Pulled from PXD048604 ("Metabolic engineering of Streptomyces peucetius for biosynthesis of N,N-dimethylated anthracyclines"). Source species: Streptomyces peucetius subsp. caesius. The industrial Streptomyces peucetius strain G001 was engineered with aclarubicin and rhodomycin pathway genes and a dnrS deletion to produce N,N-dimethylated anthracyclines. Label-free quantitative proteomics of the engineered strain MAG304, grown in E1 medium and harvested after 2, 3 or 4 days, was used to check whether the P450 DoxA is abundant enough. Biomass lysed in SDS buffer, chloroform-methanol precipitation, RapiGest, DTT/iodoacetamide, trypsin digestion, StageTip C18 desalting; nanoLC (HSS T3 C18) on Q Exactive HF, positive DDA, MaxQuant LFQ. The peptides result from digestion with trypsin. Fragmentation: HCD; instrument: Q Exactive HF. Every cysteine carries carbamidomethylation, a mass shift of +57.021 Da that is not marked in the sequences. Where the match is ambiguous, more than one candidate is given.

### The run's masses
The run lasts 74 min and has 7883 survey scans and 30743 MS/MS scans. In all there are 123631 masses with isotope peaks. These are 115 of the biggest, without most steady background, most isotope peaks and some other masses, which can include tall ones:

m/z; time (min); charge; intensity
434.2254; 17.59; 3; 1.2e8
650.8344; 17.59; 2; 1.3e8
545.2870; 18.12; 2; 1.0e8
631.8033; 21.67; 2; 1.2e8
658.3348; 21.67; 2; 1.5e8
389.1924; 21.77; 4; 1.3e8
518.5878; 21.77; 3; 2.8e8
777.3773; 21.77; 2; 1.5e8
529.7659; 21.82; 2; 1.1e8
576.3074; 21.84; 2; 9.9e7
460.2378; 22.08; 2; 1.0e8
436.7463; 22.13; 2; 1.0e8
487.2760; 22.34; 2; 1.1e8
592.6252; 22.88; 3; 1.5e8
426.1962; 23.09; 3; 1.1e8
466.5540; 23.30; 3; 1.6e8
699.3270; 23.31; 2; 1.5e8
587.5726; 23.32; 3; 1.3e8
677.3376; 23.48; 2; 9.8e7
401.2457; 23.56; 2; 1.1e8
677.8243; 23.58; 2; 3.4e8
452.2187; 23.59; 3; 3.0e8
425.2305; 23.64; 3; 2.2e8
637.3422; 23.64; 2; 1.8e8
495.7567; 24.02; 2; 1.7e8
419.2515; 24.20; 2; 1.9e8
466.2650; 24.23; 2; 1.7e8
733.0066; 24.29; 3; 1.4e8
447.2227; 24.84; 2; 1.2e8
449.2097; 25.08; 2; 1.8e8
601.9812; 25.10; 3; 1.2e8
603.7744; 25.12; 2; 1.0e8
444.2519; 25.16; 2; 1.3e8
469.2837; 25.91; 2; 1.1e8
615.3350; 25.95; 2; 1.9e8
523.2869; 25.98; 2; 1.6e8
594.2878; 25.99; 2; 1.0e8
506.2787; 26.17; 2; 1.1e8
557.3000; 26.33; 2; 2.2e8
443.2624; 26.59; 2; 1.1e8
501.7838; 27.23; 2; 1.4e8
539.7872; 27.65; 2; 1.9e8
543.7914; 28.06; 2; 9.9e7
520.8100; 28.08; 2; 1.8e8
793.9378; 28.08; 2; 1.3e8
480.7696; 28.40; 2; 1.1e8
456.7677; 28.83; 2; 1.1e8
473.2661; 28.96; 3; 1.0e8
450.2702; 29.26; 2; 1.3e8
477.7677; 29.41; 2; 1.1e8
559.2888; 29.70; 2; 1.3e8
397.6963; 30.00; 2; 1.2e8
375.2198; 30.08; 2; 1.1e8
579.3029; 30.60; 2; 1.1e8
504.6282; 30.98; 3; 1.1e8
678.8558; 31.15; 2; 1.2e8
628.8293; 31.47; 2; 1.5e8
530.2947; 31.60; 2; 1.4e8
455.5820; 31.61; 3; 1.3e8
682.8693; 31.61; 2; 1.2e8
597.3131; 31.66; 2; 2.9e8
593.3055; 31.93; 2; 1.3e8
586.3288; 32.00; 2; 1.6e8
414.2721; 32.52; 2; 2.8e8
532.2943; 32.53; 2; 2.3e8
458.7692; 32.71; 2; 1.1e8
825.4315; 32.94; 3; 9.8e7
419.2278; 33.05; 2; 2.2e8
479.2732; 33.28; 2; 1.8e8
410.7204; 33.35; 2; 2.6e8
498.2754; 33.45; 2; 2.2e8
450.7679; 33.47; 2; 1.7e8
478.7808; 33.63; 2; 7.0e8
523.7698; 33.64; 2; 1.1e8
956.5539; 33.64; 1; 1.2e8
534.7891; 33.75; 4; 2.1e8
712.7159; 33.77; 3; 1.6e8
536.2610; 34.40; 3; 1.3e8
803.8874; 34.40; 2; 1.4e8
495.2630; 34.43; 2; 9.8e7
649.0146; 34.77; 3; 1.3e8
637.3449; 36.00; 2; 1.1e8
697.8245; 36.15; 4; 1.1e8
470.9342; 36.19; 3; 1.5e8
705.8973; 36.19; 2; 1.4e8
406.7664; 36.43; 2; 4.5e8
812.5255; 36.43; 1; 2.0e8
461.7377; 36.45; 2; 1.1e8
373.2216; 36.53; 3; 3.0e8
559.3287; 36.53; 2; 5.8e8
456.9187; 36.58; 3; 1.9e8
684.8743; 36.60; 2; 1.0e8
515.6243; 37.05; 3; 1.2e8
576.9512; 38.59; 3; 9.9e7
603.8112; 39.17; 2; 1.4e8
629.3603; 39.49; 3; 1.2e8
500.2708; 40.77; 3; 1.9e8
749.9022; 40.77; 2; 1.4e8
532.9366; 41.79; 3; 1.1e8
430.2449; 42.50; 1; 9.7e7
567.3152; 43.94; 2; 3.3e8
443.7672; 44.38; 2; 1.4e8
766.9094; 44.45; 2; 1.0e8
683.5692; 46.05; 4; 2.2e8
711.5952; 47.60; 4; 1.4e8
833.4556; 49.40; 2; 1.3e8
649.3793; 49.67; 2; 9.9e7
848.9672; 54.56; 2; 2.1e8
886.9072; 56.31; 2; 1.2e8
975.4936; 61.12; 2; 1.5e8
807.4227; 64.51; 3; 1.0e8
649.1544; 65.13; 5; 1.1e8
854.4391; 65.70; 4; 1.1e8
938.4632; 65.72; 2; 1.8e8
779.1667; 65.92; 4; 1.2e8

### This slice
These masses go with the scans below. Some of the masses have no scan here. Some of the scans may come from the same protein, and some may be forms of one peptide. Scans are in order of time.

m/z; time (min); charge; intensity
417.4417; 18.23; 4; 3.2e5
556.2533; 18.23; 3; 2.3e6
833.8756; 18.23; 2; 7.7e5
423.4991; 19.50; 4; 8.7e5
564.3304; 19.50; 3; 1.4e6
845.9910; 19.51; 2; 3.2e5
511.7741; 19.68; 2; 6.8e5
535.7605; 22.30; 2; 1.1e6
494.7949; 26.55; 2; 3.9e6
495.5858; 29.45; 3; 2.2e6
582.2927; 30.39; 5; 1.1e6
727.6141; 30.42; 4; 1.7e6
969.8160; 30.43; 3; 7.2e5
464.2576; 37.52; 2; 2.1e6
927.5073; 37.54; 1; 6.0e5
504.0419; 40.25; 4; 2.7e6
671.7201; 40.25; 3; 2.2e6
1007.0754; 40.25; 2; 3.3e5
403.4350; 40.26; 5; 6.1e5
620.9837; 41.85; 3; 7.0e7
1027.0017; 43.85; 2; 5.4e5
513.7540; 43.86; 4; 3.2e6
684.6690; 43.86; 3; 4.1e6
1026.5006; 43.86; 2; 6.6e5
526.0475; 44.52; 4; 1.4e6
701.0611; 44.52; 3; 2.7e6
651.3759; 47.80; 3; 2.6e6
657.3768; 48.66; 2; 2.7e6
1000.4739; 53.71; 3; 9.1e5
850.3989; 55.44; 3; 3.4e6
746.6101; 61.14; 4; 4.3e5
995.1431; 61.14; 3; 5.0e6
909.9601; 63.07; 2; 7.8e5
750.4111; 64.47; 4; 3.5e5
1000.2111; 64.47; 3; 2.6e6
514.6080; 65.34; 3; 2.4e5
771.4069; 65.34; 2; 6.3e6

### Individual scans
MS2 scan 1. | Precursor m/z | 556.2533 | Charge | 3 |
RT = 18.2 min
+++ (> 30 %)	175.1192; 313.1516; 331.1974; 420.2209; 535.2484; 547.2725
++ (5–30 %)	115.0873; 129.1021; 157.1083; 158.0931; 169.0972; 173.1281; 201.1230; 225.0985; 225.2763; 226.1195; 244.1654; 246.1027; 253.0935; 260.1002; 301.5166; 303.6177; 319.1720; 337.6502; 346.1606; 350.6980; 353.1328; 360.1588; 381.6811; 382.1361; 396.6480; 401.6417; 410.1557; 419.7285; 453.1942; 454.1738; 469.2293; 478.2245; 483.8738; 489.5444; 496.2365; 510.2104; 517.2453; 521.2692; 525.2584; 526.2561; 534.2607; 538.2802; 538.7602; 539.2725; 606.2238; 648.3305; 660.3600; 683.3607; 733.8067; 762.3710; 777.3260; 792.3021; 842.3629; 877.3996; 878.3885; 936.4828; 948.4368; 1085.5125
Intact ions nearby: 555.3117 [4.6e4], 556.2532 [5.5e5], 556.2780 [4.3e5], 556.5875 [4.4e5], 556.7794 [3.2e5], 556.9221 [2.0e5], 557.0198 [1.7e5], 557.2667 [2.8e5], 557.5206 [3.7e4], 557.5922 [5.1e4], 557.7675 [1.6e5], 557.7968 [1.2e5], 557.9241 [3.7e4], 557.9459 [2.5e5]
Match: LSHDEHADNLDTSGR
Confidence in the match: 0.99
Fragment matches: {"535.2484": "y5", "420.2209": "y4", "175.1192": "y1", "762.3710": "y7", "319.1720": "y3", "877.3996": "y8", "648.3305": "y6", "517.2453": "y5-H2O", "948.4368": "y9", "173.1281": "a2", "360.1588": "b6++", "510.2104": "b9++", "382.1361": "internal HDE", "733.8067": "y13++", "453.1942": "b8++", "777.3260": "y14++", "157.1083": "y1-H2O", "158.0931": "y1-NH3", "489.5444": "y13+++", "1085.5125": "y10", "201.1230": "b2"}

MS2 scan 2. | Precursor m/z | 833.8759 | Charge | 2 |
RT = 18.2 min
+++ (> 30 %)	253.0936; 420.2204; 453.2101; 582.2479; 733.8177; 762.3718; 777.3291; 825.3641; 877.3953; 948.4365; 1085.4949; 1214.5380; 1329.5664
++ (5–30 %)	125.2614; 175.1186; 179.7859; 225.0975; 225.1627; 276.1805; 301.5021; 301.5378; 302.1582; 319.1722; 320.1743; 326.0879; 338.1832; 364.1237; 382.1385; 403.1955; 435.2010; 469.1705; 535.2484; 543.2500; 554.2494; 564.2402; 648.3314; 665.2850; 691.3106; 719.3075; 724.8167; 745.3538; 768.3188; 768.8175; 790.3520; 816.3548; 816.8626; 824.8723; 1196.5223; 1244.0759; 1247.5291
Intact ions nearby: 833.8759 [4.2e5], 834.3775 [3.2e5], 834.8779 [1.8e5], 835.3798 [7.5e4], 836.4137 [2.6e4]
The same neutral mass as scan 1, in a different charge state and at about the same time. The peaks in common include scan 1's y5, y6, y7, y8, y9, y10, y13++ and y14++.
Match: LSHDEHADNLDTSGR
Confidence in the match: 0.99
Fragment matches: {"420.2204": "y4", "948.4365": "y9", "1085.4949": "y10", "733.8177": "y13++", "762.3718": "y7", "1329.5664": "y12", "877.3953": "y8", "253.0936": "internal HD", "1214.5380": "y11", "777.3291": "y14++", "453.2101": "b4", "825.3641": "prec-NH3++", "582.2479": "b5", "535.2484": "y5", "543.2500": "y10++", "338.1832": "b3", "382.1385": "internal HDE", "719.3075": "b6", "824.8723": "prec-H2O++", "320.1743": "b3-H2O", "691.3106": "a6", "1196.5223": "y11-H2O", "469.1705": "internal SHDE", "364.1237": "internal HDE-H2O", "768.8175": "y14-NH3++", "790.3520": "b7", "319.1722": "y3", "724.8167": "y13-H2O++", "768.3188": "y14-H2O++", "648.3314": "y6", "175.1186": "y1", "225.0975": "internal SH", "1247.5291": "b11", "665.2850": "y12++", "745.3538": "y7-NH3", "564.2402": "b5-H2O", "435.2010": "b4-H2O", "403.1955": "y4-NH3"}

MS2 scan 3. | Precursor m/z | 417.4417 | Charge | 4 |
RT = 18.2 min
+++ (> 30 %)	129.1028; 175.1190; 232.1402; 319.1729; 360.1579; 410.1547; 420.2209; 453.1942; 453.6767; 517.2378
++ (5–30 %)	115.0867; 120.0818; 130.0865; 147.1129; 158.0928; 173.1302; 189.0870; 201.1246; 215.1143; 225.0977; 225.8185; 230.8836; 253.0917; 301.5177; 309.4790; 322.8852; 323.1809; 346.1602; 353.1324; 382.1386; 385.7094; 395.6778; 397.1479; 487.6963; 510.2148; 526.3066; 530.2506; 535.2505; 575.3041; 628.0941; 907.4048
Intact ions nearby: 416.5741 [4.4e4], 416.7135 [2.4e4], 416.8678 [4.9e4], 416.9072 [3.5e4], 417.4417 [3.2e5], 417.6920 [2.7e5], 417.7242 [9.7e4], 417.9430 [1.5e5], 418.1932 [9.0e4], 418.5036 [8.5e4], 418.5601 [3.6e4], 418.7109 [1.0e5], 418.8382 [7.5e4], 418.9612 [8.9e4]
Same neutral mass as scan 1, in a different charge state and at about the same time. Recurring here: scan 1's b2, b6++, b8++, b9++, y1, y3, y4 and y5.
Match: LSHDEHADNLDTSGR
Confidence in the match: 0.99
Fragment matches: {"175.1190": "y1", "420.2209": "y4", "319.1729": "y3", "232.1402": "y2", "517.2378": "y5-H2O", "453.1942": "b8++", "360.1579": "b6++", "158.0928": "y1-NH3", "510.2148": "b9++", "201.1246": "b2", "395.6778": "b7++", "173.1302": "a2", "535.2505": "y5", "382.1386": "internal HDE", "253.0917": "internal HD", "225.0977": "internal SH", "189.0870": "internal TS", "215.1143": "y2-NH3"}

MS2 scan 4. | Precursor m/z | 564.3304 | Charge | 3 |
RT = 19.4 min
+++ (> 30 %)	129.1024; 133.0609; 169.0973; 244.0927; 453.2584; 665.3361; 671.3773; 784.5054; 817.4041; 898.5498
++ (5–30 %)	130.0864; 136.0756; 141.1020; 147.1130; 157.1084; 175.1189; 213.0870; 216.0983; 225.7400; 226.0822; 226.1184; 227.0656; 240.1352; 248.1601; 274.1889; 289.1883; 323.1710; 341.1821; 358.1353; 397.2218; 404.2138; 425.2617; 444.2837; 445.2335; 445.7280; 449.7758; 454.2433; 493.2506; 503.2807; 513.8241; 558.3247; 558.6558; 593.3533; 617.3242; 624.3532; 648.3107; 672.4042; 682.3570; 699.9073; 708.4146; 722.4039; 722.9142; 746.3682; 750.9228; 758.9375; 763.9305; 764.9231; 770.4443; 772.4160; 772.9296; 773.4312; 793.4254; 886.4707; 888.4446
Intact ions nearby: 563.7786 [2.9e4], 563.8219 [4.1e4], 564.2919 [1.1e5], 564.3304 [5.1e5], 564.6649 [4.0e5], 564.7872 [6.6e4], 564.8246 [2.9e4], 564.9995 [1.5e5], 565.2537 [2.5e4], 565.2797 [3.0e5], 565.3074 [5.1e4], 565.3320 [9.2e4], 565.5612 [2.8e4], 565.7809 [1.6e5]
Match: RPAGAPDKNLARPVTK
Confidence in the match: 0.90
Fragment matches: {"129.1024": "y1-H2O", "665.3361": "b7", "898.5498": "y8", "453.2584": "b5", "784.5054": "y7", "169.0973": "internal PA", "130.0864": "y1-NH3", "147.1130": "y1", "454.2433": "b9++", "558.6558": "prec-NH3+++", "141.1020": "internal PA-CO", "763.9305": "b15-H2O++", "513.8241": "y9++", "248.1601": "y2", "773.4312": "b15++ iso1", "425.2617": "a5", "793.4254": "b8", "445.7280": "b9-NH3++", "722.4039": "b14++", "445.2335": "b9-H2O++", "213.0870": "internal PD", "772.9296": "b15++", "226.1184": "internal PAG", "758.9375": "y15-H2O++", "558.3247": "prec-H2O+++", "341.1821": "internal PDK", "624.3532": "b12++", "397.2218": "b8++", "449.7758": "y8++", "444.2837": "y4", "648.3107": "b7-NH3"}

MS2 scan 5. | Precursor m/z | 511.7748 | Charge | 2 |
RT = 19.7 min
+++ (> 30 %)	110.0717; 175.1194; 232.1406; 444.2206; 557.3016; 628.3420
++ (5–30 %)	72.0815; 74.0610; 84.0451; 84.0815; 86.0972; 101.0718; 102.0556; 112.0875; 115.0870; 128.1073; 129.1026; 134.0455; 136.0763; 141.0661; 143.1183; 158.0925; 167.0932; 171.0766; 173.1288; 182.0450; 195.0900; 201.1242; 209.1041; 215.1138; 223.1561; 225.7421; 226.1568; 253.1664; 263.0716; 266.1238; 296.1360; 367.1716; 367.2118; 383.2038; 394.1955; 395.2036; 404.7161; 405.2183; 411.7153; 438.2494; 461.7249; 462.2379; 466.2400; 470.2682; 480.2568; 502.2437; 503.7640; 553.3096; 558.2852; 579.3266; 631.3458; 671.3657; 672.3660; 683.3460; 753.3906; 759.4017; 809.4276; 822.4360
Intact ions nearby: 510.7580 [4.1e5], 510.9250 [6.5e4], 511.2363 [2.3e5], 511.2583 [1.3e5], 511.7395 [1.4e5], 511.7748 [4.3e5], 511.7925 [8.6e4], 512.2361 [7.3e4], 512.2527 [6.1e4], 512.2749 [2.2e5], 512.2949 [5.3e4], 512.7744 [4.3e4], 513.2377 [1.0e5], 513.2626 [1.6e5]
Match: VTGHALPDGR
Confidence in the match: 0.99
From: histidine kinase (OGH68_26245, A0ABY6IC89)
Fragment matches: {"232.1406": "y2", "628.3420": "y6", "110.0717": "immonium H", "175.1194": "y1", "557.3016": "y5", "444.2206": "y4", "383.2038": "y7++", "72.0815": "immonium V", "462.2379": "y9++", "173.1288": "a2", "167.0932": "internal GH-CO", "266.1238": "internal GHA", "86.0972": "immonium L/I", "466.2400": "b5", "195.0900": "internal GH", "411.7153": "y8++", "367.1716": "internal TGHA", "395.2036": "b4", "112.0875": "immonium R-NH3", "367.2118": "a4", "209.1041": "internal HA", "579.3266": "b6", "296.1360": "internal TGH", "158.0925": "y1-NH3", "438.2494": "a5", "201.1242": "b2", "215.1138": "y2-NH3", "74.0610": "immonium T"}

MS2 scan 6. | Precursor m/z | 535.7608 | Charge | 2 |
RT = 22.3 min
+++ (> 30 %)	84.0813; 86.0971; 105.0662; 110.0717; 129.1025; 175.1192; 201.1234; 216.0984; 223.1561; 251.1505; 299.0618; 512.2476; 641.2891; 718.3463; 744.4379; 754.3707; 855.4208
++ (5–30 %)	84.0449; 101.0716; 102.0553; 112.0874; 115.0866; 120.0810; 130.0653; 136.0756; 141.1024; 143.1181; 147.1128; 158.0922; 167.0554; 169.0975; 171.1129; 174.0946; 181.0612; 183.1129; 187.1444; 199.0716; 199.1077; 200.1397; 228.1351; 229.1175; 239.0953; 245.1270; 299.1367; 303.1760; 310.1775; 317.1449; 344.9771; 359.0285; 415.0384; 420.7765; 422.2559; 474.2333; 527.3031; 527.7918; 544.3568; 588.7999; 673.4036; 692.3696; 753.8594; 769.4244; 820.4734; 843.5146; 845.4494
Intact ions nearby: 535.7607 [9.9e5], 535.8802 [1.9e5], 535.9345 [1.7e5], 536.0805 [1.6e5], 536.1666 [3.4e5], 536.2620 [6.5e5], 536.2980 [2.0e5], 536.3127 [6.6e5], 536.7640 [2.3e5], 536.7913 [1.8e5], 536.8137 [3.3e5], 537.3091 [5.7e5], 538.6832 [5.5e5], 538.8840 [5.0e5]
Match: SQTIESYSR
Confidence in the match: 0.99
From: histidine kinase (OGH68_26245, A0ABY6IC89)
Fragment matches: {"175.1192": "y1", "855.4208": "y7", "641.2891": "y5", "216.0984": "b2", "754.3707": "y6", "86.0971": "immonium L/I", "512.2476": "y4", "101.0716": "immonium Q", "102.0553": "immonium E", "299.1367": "b3-H2O", "199.0716": "b2-NH3", "84.0449": "immonium E-H2O", "112.0874": "immonium R-NH3", "158.0922": "y1-NH3", "317.1449": "b3", "136.0756": "immonium Y", "245.1270": "y2-NH3"}

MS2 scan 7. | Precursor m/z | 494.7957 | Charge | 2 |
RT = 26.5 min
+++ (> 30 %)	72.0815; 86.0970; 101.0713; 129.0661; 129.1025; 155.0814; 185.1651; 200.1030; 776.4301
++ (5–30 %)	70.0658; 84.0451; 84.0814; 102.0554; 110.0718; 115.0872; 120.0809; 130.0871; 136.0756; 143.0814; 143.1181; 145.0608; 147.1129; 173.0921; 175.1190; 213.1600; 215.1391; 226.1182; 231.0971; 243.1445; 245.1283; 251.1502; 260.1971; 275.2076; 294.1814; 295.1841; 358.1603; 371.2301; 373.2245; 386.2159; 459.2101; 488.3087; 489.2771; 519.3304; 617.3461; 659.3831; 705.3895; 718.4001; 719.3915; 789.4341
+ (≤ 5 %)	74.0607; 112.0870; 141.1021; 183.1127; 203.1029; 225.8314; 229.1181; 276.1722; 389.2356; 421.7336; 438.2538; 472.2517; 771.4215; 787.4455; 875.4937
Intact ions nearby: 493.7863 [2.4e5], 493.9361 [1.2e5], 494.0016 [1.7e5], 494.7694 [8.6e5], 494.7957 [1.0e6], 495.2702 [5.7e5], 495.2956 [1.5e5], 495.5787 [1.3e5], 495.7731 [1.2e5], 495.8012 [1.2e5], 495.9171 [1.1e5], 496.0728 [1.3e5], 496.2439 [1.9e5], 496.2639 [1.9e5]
Match: LVAGEPFKK
Confidence in the match: 0.99
Fragment matches: {"86.0970": "immonium L/I", "185.1651": "a2", "129.1025": "y1-H2O", "776.4301": "y7", "72.0815": "immonium V", "84.0814": "immonium K-NH3", "213.1600": "b2", "147.1129": "y1", "70.0658": "immonium P", "519.3304": "y4", "373.2245": "internal PFK", "102.0554": "immonium E", "130.0871": "y1-NH3", "275.2076": "y2", "705.3895": "y6", "120.0809": "immonium F", "84.0451": "immonium E-H2O", "875.4937": "y8", "438.2538": "y8++"}

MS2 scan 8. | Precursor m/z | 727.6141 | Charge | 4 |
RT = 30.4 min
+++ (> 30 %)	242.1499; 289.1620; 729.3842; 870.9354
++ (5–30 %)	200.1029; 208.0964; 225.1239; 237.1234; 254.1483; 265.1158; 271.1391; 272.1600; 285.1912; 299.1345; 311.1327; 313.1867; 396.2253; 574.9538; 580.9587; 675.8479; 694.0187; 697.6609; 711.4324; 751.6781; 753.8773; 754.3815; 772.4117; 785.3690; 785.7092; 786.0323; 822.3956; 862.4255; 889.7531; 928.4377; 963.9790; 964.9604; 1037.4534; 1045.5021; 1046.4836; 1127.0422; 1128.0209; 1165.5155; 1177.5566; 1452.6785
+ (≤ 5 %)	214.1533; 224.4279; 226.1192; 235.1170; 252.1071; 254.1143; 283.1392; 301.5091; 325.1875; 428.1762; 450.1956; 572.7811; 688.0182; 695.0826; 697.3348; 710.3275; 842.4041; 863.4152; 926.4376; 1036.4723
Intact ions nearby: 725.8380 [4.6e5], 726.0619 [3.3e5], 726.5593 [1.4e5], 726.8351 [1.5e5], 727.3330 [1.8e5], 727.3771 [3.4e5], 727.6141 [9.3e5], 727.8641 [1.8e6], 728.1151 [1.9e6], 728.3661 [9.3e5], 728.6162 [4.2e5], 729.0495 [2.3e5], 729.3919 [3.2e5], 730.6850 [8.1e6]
Match: IQAAGITYYADPHGKRPGEINHNDGGR
Confidence in the match: 0.90
Fragment matches: {"870.9354": "y16++", "242.1499": "b2", "289.1620": "y3", "313.1867": "b3", "580.9587": "y16+++", "225.1239": "b2-NH3", "785.7092": "y21+++ iso1", "862.4255": "y16-NH3++", "200.1029": "internal QA", "1177.5566": "y21++", "237.1234": "internal TY-CO", "285.1912": "a3", "1045.5021": "y19++", "754.3815": "y14++ iso1", "1127.0422": "y20++", "785.3690": "y21+++", "753.8773": "y14++", "963.9790": "y18++", "265.1158": "internal TY", "751.6781": "y20+++", "928.4377": "y17++", "254.1483": "internal GIT-H2O", "822.3956": "y15++", "1165.5155": "y11", "271.1391": "internal QAA", "272.1600": "internal GIT", "214.1533": "a2", "235.1170": "internal PH", "697.3348": "y19+++", "252.1071": "internal NH"}

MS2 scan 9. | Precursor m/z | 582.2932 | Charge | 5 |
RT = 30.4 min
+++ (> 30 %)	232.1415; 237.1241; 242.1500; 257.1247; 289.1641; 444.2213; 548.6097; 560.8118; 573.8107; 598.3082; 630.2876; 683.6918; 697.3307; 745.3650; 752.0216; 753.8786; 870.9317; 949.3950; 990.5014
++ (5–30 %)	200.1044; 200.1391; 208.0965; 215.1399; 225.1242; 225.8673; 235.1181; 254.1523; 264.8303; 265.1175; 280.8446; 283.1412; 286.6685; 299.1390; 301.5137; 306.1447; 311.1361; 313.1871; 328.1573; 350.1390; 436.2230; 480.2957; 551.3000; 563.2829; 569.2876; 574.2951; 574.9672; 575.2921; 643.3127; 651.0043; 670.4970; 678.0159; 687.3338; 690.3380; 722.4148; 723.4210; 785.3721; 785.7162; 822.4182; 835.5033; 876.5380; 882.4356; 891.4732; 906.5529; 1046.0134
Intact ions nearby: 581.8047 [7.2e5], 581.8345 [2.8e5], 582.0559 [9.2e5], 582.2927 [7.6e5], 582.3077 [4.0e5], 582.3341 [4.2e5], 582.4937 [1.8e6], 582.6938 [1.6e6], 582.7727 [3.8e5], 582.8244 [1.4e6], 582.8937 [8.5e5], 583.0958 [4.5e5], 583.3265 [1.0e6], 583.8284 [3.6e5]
Same neutral mass as scan 8, at another charge and at about the same time. The peaks in common include scan 8's b2, b3, y3, y14++, y16++, y19+++ and y21+++.
Match: IQAAGITYYADPHGKRPGEINHNDGGR
Confidence in the match: 0.90
Fragment matches: {"870.9317": "y16++", "289.1641": "y3", "753.8786": "y14++", "242.1500": "b2", "745.3650": "y14-NH3++", "697.3307": "y19+++", "232.1415": "y2", "548.6097": "y15+++", "225.1242": "b2-NH3", "313.1871": "b3", "200.1044": "internal AAG", "822.4182": "y15++", "785.3721": "y21+++"}
Likely co-fragmented peptide: ANAALLEPVHK [z=2] - b3 257.1247, y4 480.2957, y6 722.4148, y7 835.5033

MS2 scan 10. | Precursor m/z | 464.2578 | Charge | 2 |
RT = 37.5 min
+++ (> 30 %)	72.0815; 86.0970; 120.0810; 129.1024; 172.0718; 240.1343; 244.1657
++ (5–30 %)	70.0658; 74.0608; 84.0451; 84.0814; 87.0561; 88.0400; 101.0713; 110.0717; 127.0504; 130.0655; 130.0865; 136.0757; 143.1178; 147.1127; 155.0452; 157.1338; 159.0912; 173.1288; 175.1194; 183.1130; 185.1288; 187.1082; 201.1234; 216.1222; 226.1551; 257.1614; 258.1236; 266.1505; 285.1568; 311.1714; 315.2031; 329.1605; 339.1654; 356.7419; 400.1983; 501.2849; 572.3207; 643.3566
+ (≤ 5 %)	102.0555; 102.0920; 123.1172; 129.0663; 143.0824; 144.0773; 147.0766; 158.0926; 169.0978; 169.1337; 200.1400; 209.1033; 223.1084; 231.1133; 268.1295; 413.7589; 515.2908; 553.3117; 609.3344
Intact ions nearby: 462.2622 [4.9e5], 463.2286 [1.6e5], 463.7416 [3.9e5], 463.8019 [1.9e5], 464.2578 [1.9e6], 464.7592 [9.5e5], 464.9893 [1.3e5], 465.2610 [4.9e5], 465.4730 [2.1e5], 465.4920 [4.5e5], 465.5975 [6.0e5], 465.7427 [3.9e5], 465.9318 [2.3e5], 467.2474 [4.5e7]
Match: GNLAAWAPK
Confidence in the match: 0.99
Fragment matches: {"86.0970": "immonium L/I", "244.1657": "y2", "172.0718": "b2", "129.1024": "y1-H2O", "572.3207": "y5", "315.2031": "y3", "70.0658": "immonium P", "643.3566": "y6", "84.0814": "immonium K-NH3", "155.0452": "b2-NH3", "147.1127": "y1", "226.1551": "y2-H2O", "285.1568": "b3", "329.1605": "internal AAW", "159.0912": "immonium W", "157.1338": "internal LA-CO", "185.1288": "internal LA", "400.1983": "internal AAWA", "130.0865": "y1-NH3", "501.2849": "y4", "258.1236": "internal AW", "87.0561": "immonium N", "257.1614": "a3", "339.1654": "b4-NH3", "169.0978": "internal AP", "268.1295": "b3-NH3", "144.0773": "a2", "143.0824": "internal AA"}

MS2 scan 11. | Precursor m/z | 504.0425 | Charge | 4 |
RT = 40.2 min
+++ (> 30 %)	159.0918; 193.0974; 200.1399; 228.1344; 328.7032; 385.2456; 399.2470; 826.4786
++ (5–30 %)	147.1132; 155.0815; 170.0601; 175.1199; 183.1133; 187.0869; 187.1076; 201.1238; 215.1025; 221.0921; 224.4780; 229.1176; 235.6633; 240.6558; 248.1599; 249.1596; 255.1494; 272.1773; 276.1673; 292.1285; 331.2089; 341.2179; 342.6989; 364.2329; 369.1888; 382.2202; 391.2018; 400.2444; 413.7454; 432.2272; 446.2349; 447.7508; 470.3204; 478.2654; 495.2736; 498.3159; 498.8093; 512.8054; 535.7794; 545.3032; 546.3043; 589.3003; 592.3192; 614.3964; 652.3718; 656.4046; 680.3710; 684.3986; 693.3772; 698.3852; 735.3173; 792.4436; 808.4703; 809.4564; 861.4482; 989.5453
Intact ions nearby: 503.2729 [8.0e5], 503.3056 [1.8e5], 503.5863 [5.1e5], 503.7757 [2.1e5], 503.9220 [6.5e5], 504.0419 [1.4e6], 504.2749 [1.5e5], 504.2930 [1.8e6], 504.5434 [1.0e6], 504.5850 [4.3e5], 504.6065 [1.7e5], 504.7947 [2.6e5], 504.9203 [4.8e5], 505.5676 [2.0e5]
Match: RGGKVWINIYPDRPLTK
Confidence in the match: 0.99
From: Large ribosomal subunit protein uL16 (rplP, A0ABY6IAK6)
Fragment matches: {"826.4786": "y7", "159.0918": "immonium W", "399.2470": "b4", "470.3204": "a5", "989.5453": "y8", "447.7508": "b8-NH3++", "276.1673": "y7+++", "147.1132": "y1", "498.3159": "b5", "369.1888": "internal PDR", "240.6558": "b5-H2O++", "413.7454": "y7++", "684.3986": "b6", "495.2736": "y8++", "342.6989": "b6++", "656.4046": "a6", "614.3964": "y5", "680.3710": "internal PDRPLT", "809.4564": "y7-NH3", "808.4703": "y7-H2O", "512.8054": "b9++", "341.2179": "internal INI", "248.1599": "y2", "382.2202": "b4-NH3"}

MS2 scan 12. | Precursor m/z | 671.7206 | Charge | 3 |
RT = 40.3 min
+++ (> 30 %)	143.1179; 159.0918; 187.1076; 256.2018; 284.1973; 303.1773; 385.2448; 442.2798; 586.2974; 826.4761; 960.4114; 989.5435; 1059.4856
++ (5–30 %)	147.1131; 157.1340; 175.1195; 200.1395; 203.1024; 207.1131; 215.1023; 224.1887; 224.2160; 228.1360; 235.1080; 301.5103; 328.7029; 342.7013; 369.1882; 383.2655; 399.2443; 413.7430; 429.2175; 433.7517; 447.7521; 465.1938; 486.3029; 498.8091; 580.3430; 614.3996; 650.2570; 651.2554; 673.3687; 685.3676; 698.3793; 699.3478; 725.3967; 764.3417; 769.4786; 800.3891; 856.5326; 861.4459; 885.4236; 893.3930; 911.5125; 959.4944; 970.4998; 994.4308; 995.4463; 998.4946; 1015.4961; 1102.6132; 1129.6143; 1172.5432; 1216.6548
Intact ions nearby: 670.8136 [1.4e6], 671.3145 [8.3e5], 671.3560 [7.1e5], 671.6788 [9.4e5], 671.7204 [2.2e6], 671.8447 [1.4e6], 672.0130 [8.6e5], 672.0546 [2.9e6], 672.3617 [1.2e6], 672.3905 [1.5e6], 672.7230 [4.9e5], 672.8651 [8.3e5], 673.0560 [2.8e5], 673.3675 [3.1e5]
Same neutral mass as scan 11, at another charge and at about the same time. Recurring here: scan 11's b4, b6++, y1, y5, y7, y7++ and y8.
Match: RGGKVWINIYPDRPLTK
Confidence in the match: 0.99
From: Large ribosomal subunit protein uL16 (rplP, A0ABY6IAK6)
Fragment matches: {"826.4761": "y7", "989.5435": "y8", "159.0918": "immonium W", "447.7521": "b8-NH3++", "1216.6548": "y10", "399.2443": "b4", "614.3996": "y5", "147.1131": "y1", "413.7430": "y7++", "1102.6132": "y9", "911.5125": "b8", "369.1882": "internal PDR", "342.7013": "b6++"}

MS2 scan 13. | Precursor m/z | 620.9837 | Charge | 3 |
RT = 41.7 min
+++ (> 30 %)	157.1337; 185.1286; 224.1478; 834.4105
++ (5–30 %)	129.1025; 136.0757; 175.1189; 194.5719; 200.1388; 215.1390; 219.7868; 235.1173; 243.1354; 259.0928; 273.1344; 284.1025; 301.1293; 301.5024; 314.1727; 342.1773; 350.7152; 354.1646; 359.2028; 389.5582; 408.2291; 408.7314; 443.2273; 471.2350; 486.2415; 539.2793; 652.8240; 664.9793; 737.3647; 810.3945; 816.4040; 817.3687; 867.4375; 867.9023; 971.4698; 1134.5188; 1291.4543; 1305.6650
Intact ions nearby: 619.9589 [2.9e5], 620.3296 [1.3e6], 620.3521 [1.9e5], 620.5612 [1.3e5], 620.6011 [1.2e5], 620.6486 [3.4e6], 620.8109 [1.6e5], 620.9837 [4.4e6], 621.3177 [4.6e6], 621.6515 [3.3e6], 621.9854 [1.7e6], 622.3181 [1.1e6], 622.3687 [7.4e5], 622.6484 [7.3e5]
Match: no reliable match

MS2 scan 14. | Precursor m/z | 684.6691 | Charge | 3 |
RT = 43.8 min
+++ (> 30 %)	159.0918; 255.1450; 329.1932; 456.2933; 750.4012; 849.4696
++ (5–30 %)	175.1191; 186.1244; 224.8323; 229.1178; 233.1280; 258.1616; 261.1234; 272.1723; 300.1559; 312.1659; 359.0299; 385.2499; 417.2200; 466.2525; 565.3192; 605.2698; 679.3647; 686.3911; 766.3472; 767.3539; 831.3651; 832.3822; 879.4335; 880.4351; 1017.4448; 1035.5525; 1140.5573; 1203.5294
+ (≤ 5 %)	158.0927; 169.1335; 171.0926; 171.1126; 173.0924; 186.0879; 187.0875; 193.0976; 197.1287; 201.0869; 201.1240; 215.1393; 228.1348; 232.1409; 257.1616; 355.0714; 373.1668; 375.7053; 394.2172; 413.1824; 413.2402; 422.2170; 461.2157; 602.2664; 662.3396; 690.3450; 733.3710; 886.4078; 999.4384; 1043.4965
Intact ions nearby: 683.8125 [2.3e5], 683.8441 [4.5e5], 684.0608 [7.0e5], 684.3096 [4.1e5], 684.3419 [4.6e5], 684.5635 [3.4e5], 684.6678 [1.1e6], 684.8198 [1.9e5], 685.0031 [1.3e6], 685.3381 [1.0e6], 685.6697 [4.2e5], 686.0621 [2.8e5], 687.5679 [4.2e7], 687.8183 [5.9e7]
Match: MGSGKGSPEWWVANVHPGR
Confidence in the match: 0.99
From: Large ribosomal subunit protein uL16 (rplP, A0ABY6IAK6)
Fragment matches: {"159.0918": "immonium W", "750.4012": "y7", "329.1932": "y3", "849.4696": "y8", "1017.4448": "b10", "466.2525": "y4", "679.3647": "y6", "175.1191": "y1", "831.3651": "b9", "880.4351": "y16-NH3++", "1035.5525": "y9", "565.3192": "y5", "605.2698": "b7", "312.1659": "y3-NH3", "1203.5294": "b11", "186.1244": "internal GK", "422.2170": "internal ANVH", "999.4384": "b10-H2O", "413.1824": "internal PEW", "733.3710": "y7-NH3", "158.0927": "y1-NH3", "171.1126": "internal VA", "461.2157": "b5", "662.3396": "y6-NH3", "232.1409": "y2", "373.1668": "internal WW", "375.7053": "y7++", "186.0879": "internal AN", "602.2664": "b11++"}

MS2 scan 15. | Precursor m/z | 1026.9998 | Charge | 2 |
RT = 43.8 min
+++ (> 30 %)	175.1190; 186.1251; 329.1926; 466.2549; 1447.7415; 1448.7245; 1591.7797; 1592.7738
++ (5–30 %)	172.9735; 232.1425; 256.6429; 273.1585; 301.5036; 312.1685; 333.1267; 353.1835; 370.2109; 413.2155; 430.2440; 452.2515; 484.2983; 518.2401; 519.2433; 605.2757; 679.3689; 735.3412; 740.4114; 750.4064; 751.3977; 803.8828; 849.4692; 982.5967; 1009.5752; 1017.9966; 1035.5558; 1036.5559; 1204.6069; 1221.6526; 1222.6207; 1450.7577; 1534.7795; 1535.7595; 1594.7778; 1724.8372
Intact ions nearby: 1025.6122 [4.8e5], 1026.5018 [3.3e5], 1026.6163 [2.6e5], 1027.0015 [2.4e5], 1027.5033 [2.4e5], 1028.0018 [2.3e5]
Match: MGSGKGSPEWWVANVHPGR as its M+1 isotope
Confidence in the match: 0.99
From: Large ribosomal subunit protein uL16 (rplP, A0ABY6IAK6)
Fragment matches: {"329.1926": "y3", "1592.7738": "y14 iso1", "466.2549": "y4", "1447.7415": "y12", "175.1190": "y1", "186.1251": "internal GK", "1591.7797": "y14", "750.4064": "y7", "1036.5559": "y9 iso1", "1035.5558": "y9", "849.4692": "y8", "1221.6526": "y10", "312.1685": "y3-NH3", "679.3689": "y6", "605.2757": "b7", "1534.7795": "y13", "232.1425": "y2", "1017.9966": "prec-NH3++", "333.1267": "b4", "273.1585": "internal SGK", "735.3412": "b14-H2O++", "370.2109": "internal KGSP", "1204.6069": "y10-NH3", "519.2433": "b6 iso1", "518.2401": "b6"}

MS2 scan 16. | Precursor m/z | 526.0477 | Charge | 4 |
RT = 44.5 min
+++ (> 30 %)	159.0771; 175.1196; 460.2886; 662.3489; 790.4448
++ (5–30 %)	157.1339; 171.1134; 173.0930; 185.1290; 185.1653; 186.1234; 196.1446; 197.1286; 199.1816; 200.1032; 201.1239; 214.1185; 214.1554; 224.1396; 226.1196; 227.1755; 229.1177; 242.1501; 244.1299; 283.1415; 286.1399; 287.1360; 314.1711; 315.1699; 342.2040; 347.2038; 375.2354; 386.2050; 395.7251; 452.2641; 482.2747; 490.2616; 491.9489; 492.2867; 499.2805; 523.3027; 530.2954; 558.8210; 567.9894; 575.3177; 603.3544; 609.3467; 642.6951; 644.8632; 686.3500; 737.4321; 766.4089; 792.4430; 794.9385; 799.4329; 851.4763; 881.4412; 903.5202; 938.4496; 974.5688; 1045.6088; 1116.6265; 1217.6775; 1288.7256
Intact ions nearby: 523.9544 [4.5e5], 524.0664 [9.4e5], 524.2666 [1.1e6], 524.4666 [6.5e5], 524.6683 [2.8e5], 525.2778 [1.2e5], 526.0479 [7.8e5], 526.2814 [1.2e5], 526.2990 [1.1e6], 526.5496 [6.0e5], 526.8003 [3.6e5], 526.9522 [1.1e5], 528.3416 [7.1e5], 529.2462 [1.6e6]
Match: SAQILDGKATAAAIKSDLTAR
Confidence in the match: 0.99
Fragment matches: {"662.3489": "y6", "790.4448": "y7", "159.0771": "b2", "460.2886": "y4", "175.1196": "y1", "214.1554": "internal QI-CO", "644.8632": "y13++", "287.1360": "b3", "903.5202": "y8", "395.7251": "y7++", "575.3177": "y5", "794.9385": "y16++", "199.1816": "internal IL-CO", "974.5688": "y9", "1045.6088": "y10", "737.4321": "y15++", "342.2040": "internal ILD", "229.1177": "internal LD", "567.9894": "y17+++", "200.1032": "internal AQ", "186.1234": "internal GK", "452.2641": "y8++", "1116.6265": "y11", "185.1290": "internal AI", "523.3027": "y10++", "609.3467": "y12++", "286.1399": "internal LDG", "347.2038": "y3", "530.2954": "y16+++", "1217.6775": "y12", "851.4763": "y17++", "157.1339": "internal AI-CO", "173.0930": "internal AT", "492.2867": "y15+++ iso1", "558.8210": "y11++", "242.1501": "internal QI", "244.1299": "internal ATA", "491.9489": "y15+++", "1288.7256": "y13", "226.1196": "internal ATA-H2O", "201.1239": "internal LD-CO", "227.1755": "internal IL", "214.1185": "internal AAA"}

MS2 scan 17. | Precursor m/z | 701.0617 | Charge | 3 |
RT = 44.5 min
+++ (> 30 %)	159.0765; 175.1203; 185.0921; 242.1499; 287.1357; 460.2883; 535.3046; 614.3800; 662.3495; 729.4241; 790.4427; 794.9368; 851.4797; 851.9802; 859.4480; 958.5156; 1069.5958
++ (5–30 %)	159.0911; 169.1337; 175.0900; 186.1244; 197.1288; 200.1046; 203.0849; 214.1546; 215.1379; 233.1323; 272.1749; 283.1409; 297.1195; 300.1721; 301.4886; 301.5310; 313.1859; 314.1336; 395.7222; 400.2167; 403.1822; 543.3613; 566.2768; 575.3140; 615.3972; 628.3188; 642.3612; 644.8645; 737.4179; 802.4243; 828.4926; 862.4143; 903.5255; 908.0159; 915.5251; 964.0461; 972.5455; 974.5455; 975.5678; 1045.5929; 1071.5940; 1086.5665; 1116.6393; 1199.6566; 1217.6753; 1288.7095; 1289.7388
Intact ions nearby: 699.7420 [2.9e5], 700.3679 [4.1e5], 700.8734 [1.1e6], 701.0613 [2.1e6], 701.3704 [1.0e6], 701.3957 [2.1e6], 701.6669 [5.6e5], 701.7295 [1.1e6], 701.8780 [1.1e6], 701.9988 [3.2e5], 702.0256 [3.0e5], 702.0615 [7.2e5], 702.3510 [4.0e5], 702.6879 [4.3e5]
Same neutral mass as scan 16, at another charge and at about the same time. Shared peaks include that scan's y10, y11, y12, y13, y13++, y15++, y16++ and y17++.
Match: SAQILDGKATAAAIKSDLTAR
Confidence in the match: 0.99
Fragment matches: {"662.3495": "y6", "287.1357": "b3", "790.4427": "y7", "851.9802": "y17++ iso1", "460.2883": "y4", "794.9368": "y16++", "851.4797": "y17++", "175.1203": "y1", "159.0765": "b2", "1045.5929": "y10", "908.0159": "y18++", "974.5455": "y9", "1288.7095": "y13", "903.5255": "y8", "737.4179": "y15++", "1217.6753": "y12", "1116.6393": "y11", "575.3140": "y5", "964.0461": "b20++", "400.2167": "b4", "644.8645": "y13++", "395.7222": "y7++", "1199.6566": "y12-H2O", "628.3188": "b6", "313.1859": "internal AQI"}
Likely co-fragmented peptide: AMIQVGGMPVATAR [z=2] - b2 203.0849, y8 802.4243, y9 859.4480, y10 958.5156, y11 1086.5665

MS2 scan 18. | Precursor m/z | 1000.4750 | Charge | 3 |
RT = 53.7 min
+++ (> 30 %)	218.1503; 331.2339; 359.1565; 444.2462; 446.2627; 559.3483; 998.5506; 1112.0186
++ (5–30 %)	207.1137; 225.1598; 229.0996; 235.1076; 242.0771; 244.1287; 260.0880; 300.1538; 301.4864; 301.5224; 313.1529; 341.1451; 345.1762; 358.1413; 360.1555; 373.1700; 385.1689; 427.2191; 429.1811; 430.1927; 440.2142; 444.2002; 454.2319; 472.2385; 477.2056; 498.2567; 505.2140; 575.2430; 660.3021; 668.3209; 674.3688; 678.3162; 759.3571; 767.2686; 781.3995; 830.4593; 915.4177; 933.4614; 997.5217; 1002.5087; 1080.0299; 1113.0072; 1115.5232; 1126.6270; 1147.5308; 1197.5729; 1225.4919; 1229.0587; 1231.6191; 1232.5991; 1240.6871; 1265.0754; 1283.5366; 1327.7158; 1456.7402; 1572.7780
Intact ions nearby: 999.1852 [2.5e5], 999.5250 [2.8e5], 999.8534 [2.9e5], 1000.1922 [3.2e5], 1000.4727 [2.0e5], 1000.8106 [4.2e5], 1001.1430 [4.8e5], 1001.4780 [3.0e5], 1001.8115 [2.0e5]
Match: VGSDIAYAPMEFM[+15.9949]DESNKPAGVDIDIAK
Confidence in the match: 0.80
Other candidates: VGSDIAYAPM[+15.9949]EFMDESNKPAGVDIDIAK, 0.15
Fragment matches (first sequence): {"998.5506": "y10", "359.1565": "b4", "559.3483": "y5", "1112.0186": "y20++", "331.2339": "y3", "218.1503": "y2", "444.2462": "a5", "446.2627": "y4", "358.1413": "internal PME", "341.1451": "b4-H2O", "674.3688": "y6", "373.1700": "internal GSDI", "1147.5308": "y21++", "242.0771": "internal GSD-H2O", "235.1076": "internal AY", "767.2686": "internal PMEFM[+15.9949]D", "260.0880": "internal GSD", "440.2142": "internal PAGVD", "207.1137": "internal AY-CO", "300.1538": "internal DIA", "229.0996": "internal PM", "1327.7158": "y13", "1456.7402": "y14", "505.2140": "internal PMEF", "830.4593": "y8", "244.1287": "b3", "429.1811": "internal APME", "1126.6270": "y11", "1229.0587": "y22++", "933.4614": "y17++", "759.3571": "b8-H2O", "454.2319": "b5-H2O", "1240.6871": "y12", "472.2385": "b5"}

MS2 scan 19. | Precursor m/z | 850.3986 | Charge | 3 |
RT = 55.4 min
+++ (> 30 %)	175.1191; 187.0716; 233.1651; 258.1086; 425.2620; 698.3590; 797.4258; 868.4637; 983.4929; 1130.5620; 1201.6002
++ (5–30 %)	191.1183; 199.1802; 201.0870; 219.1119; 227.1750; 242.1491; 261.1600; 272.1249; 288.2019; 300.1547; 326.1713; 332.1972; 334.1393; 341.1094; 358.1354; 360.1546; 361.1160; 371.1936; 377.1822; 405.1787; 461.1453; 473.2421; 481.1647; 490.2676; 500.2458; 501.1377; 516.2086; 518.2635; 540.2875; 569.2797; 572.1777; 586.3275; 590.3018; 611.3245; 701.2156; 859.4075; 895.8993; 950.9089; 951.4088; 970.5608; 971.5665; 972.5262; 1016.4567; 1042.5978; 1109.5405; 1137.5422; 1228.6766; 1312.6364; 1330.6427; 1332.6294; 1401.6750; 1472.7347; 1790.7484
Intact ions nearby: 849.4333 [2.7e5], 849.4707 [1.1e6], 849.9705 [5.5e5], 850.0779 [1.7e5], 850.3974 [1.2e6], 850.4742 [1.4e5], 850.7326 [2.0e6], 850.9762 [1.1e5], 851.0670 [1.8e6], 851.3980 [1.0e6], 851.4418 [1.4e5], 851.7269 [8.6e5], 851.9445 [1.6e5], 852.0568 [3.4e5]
Match: GEAFLLQGGDCAEAFDAVSADHIR
Confidence in the match: 0.99
Fragment matches: {"698.3590": "y6", "258.1086": "b3", "425.2620": "y3", "1130.5620": "y10", "1201.6002": "y11", "983.4929": "y9", "868.4637": "y8", "187.0716": "b2", "233.1651": "internal FL-CO", "175.1191": "y1", "797.4258": "y7", "1330.6427": "y12", "261.1600": "internal FL", "377.1822": "a4", "540.2875": "y4", "611.3245": "y5", "332.1972": "internal AFL", "405.1787": "b4", "518.2635": "b5", "1137.5422": "y21-H2O++", "490.2676": "a5", "219.1119": "internal AF", "199.1802": "internal LL-CO", "191.1183": "internal AF-CO", "951.4088": "y18-NH3++", "895.8993": "y17++", "288.2019": "y2", "358.1354": "internal QGGD", "201.0870": "internal EA", "242.1491": "internal LQ", "1401.6750": "y13", "227.1750": "internal LL", "334.1393": "internal AFD", "950.9089": "y18-H2O++", "1016.4567": "y19++", "1312.6364": "y12-H2O", "361.1160": "internal CAE", "272.1249": "internal AEA", "500.2458": "b5-H2O"}

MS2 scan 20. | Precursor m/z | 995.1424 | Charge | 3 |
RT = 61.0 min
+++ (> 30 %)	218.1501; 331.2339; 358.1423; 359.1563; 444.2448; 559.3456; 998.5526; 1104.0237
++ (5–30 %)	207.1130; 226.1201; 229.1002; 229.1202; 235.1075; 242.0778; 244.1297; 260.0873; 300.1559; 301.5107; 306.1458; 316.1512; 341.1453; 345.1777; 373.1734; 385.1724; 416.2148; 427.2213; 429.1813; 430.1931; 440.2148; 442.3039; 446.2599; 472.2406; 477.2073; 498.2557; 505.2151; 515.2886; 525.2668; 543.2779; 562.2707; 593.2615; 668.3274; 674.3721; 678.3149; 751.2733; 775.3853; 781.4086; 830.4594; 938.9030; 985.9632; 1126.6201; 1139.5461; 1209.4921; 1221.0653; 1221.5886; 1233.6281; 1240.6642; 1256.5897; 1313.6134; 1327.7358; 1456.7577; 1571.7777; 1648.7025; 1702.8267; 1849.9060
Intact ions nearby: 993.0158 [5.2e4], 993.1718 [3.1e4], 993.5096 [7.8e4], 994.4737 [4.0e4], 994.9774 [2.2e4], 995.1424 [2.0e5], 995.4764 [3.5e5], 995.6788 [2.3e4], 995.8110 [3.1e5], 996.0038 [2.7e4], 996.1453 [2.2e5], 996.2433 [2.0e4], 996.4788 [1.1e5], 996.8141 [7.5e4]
Match: VGSDIAYAPMEFMDESNKPAGVDIDIAK
Confidence in the match: 0.99
Fragment matches: {"998.5526": "y10", "359.1563": "b4", "1104.0237": "y20++", "331.2339": "y3", "444.2448": "a5", "358.1423": "internal PME", "218.1501": "y2", "559.3456": "y5", "446.2599": "y4", "373.1734": "internal GSDI", "674.3721": "y6", "341.1453": "b4-H2O", "1139.5461": "y21++", "235.1075": "internal AY", "505.2151": "internal PMEF", "260.0873": "internal GSD", "1702.8267": "y16", "830.4594": "y8", "525.2668": "b6-H2O", "1456.7577": "y14", "1221.0653": "y22++", "229.1002": "internal PM", "1571.7777": "y15", "1256.5897": "y23++", "306.1458": "internal AYA", "300.1559": "internal DIA", "242.0778": "internal GSD-H2O", "440.2148": "internal PAGVD", "207.1130": "internal AY-CO", "472.2406": "b5", "429.1813": "internal APME", "1849.9060": "y17", "316.1512": "internal SDI", "244.1297": "b3", "226.1201": "b3-H2O", "229.1202": "internal DI", "543.2779": "b6"}

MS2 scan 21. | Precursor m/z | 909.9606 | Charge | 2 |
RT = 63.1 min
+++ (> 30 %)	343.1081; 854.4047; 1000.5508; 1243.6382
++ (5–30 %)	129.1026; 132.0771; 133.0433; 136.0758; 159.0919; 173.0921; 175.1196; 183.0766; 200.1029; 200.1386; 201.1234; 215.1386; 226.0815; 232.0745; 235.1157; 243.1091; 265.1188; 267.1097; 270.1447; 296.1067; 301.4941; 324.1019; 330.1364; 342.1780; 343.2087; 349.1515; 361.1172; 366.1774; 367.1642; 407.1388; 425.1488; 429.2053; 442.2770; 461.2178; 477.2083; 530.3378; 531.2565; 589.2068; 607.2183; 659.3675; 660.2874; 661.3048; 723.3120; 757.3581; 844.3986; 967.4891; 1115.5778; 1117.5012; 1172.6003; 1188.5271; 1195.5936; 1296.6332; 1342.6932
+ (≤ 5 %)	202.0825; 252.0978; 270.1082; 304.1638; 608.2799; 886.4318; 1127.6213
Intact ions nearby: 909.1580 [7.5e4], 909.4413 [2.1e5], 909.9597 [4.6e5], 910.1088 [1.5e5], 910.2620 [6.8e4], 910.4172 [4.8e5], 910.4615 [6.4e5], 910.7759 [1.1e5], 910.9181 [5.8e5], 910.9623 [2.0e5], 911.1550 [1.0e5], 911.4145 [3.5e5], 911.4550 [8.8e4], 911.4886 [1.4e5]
Match: FSNQVAGDPMIELLER
Confidence in the match: 0.99
Fragment matches: {"1000.5508": "y8", "1243.6382": "y11", "1172.6003": "y10", "175.1196": "y1", "1342.6932": "y12", "477.2083": "b4", "342.1780": "internal NQV", "659.3675": "y5", "1115.5778": "y9", "349.1515": "b3", "270.1082": "internal GDP", "304.1638": "y2"}
Likely co-fragmented peptide: EACYTLDLPPHEFDL [z=2] - b3 361.1172, y6 757.3581, y7 854.4047, y8 967.4891, y10 1195.5936

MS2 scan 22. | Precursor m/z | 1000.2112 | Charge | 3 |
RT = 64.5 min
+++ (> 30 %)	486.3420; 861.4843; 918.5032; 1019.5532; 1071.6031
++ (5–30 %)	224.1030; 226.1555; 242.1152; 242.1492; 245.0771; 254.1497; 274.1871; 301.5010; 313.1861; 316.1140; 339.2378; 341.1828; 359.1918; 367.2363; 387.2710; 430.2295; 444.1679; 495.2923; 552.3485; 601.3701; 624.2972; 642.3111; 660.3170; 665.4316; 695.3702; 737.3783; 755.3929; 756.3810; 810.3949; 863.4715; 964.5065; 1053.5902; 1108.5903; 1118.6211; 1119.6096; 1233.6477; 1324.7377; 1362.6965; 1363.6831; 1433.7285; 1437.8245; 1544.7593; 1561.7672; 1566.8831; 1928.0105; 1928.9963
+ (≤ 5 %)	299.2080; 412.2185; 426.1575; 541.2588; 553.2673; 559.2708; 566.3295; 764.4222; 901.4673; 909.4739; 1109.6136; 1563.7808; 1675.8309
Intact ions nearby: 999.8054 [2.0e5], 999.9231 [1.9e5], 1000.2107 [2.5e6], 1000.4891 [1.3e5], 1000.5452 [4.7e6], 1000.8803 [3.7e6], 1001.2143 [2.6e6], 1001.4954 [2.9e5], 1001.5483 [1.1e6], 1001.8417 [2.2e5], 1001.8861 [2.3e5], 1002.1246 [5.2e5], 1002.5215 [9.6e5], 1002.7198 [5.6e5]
Match: ASTVAETIGKIPGVIQAEDVTGPYDVIVR
Confidence in the match: 0.99
Fragment matches: {"1019.5532": "y9", "918.5032": "y8", "1071.6031": "b11", "861.4843": "y7", "486.3420": "y4", "1362.6965": "y12", "1233.6477": "y11", "1433.7285": "y13", "1118.6211": "y10", "254.1497": "internal PGV", "755.3929": "b8-H2O", "367.2363": "internal IPGV", "341.1828": "b4-H2O", "1324.7377": "b14", "242.1152": "b3-H2O", "495.2923": "internal PGVIQ", "387.2710": "y3", "1437.8245": "b15", "642.3111": "b7-H2O", "1053.5902": "b11-H2O", "242.1492": "internal IQ", "313.1861": "internal IQA", "316.1140": "internal AED", "1561.7672": "y14", "339.2378": "internal KIP", "274.1871": "y2", "964.5065": "y18++", "1544.7593": "y14-NH3", "601.3701": "y5", "1928.0105": "y18", "660.3170": "b7", "245.0771": "internal ED", "359.1918": "b4", "430.2295": "b5", "901.4673": "y8-NH3", "541.2588": "b6-H2O", "566.3295": "internal PGVIQA", "559.2708": "b6", "764.4222": "y6", "299.2080": "internal IGK", "412.2185": "b5-H2O"}

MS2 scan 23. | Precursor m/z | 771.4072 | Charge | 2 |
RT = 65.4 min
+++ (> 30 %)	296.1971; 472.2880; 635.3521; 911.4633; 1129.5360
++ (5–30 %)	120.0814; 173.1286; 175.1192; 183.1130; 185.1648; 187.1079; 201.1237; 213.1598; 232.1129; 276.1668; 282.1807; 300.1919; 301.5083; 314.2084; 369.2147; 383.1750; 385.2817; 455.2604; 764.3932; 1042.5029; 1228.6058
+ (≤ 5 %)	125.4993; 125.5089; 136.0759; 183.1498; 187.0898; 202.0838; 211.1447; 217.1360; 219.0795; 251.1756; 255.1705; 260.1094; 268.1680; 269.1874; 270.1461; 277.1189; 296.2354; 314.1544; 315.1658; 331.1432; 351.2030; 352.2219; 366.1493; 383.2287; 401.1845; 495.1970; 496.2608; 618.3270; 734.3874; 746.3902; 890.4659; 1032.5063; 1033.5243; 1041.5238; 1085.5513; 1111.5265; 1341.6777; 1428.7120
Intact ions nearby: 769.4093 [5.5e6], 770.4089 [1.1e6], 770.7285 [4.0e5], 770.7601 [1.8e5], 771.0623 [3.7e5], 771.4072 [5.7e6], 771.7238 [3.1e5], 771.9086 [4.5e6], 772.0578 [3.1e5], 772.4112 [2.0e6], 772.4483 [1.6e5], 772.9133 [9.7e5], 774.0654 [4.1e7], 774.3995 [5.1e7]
Match: LSLVSMFEYPTVR
Confidence in the match: 0.99
Fragment matches: {"1129.5360": "y9", "296.1971": "b3-H2O", "911.4633": "y7", "635.3521": "y5", "472.2880": "y4", "1042.5029": "y8", "201.1237": "b2", "1228.6058": "y10", "764.3932": "y6", "175.1192": "y1", "185.1648": "internal LV-CO", "173.1286": "a2", "314.2084": "b3", "455.2604": "y4-NH3", "183.1130": "b2-H2O", "282.1807": "internal SLV-H2O", "300.1919": "internal SLV", "187.1079": "internal VS", "120.0814": "immonium F", "213.1598": "internal LV", "618.3270": "y5-NH3", "366.1493": "internal SMF", "1111.5265": "y9-H2O", "219.0795": "internal SM", "746.3902": "y6-H2O", "277.1189": "internal FE", "136.0759": "immonium Y", "1428.7120": "y12", "1341.6777": "y11"}

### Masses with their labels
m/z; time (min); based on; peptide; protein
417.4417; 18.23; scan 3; LSHDEHADNLDTSGR; -
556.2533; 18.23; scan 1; LSHDEHADNLDTSGR; -
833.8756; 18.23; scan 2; LSHDEHADNLDTSGR; -
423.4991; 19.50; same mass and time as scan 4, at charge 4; RPAGAPDKNLARPVTK; -
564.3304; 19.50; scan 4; RPAGAPDKNLARPVTK; -
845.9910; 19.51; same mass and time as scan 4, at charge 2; RPAGAPDKNLARPVTK; -
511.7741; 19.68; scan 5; VTGHALPDGR; histidine kinase (A0ABY6IC89)
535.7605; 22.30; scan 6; SQTIESYSR; histidine kinase (A0ABY6IC89)
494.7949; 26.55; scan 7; LVAGEPFKK; -
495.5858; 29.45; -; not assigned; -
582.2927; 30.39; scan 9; IQAAGITYYADPHGKRPGEINHNDGGR; -
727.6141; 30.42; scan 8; IQAAGITYYADPHGKRPGEINHNDGGR; -
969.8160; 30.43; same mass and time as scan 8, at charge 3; IQAAGITYYADPHGKRPGEINHNDGGR; -
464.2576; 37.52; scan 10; GNLAAWAPK; -
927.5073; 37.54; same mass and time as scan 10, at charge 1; GNLAAWAPK; -
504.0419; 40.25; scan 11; RGGKVWINIYPDRPLTK; rplP
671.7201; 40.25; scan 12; RGGKVWINIYPDRPLTK; rplP
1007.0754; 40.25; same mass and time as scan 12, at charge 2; RGGKVWINIYPDRPLTK; rplP
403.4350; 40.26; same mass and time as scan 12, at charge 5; RGGKVWINIYPDRPLTK; rplP
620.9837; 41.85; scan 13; not assigned; -
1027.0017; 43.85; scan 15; MGSGKGSPEWWVANVHPGR as its M+1 isotope; rplP
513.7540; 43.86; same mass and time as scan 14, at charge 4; MGSGKGSPEWWVANVHPGR; rplP
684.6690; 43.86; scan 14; MGSGKGSPEWWVANVHPGR; rplP
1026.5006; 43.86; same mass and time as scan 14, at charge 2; MGSGKGSPEWWVANVHPGR; rplP
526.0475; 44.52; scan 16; SAQILDGKATAAAIKSDLTAR; -
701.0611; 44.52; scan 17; SAQILDGKATAAAIKSDLTAR; -
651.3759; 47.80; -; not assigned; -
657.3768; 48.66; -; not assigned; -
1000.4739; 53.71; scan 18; VGSDIAYAPMEFM[+15.9949]DESNKPAGVDIDIAK (site uncertain); -
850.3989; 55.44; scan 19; GEAFLLQGGDCAEAFDAVSADHIR; -
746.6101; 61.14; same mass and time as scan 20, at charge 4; VGSDIAYAPMEFMDESNKPAGVDIDIAK; -
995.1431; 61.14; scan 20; VGSDIAYAPMEFMDESNKPAGVDIDIAK; -
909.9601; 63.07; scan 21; FSNQVAGDPMIELLER; -
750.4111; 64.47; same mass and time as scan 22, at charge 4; ASTVAETIGKIPGVIQAEDVTGPYDVIVR; -
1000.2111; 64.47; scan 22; ASTVAETIGKIPGVIQAEDVTGPYDVIVR; -
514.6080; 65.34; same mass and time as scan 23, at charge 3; LSLVSMFEYPTVR; -
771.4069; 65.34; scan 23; LSLVSMFEYPTVR; -

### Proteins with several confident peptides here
- Scans 5 and 6: 2 peptides of histidine kinase (OGH68_26245, A0ABY6IC89). These scans cover residues 230-238 and 643-652 of its 1243 residues.
- Scans 11, 12, 14 and 15: 2 peptides of Large ribosomal subunit protein uL16 (rplP, A0ABY6IAK6). These scans cover residues 60-76 and 83-101 of its 139 residues.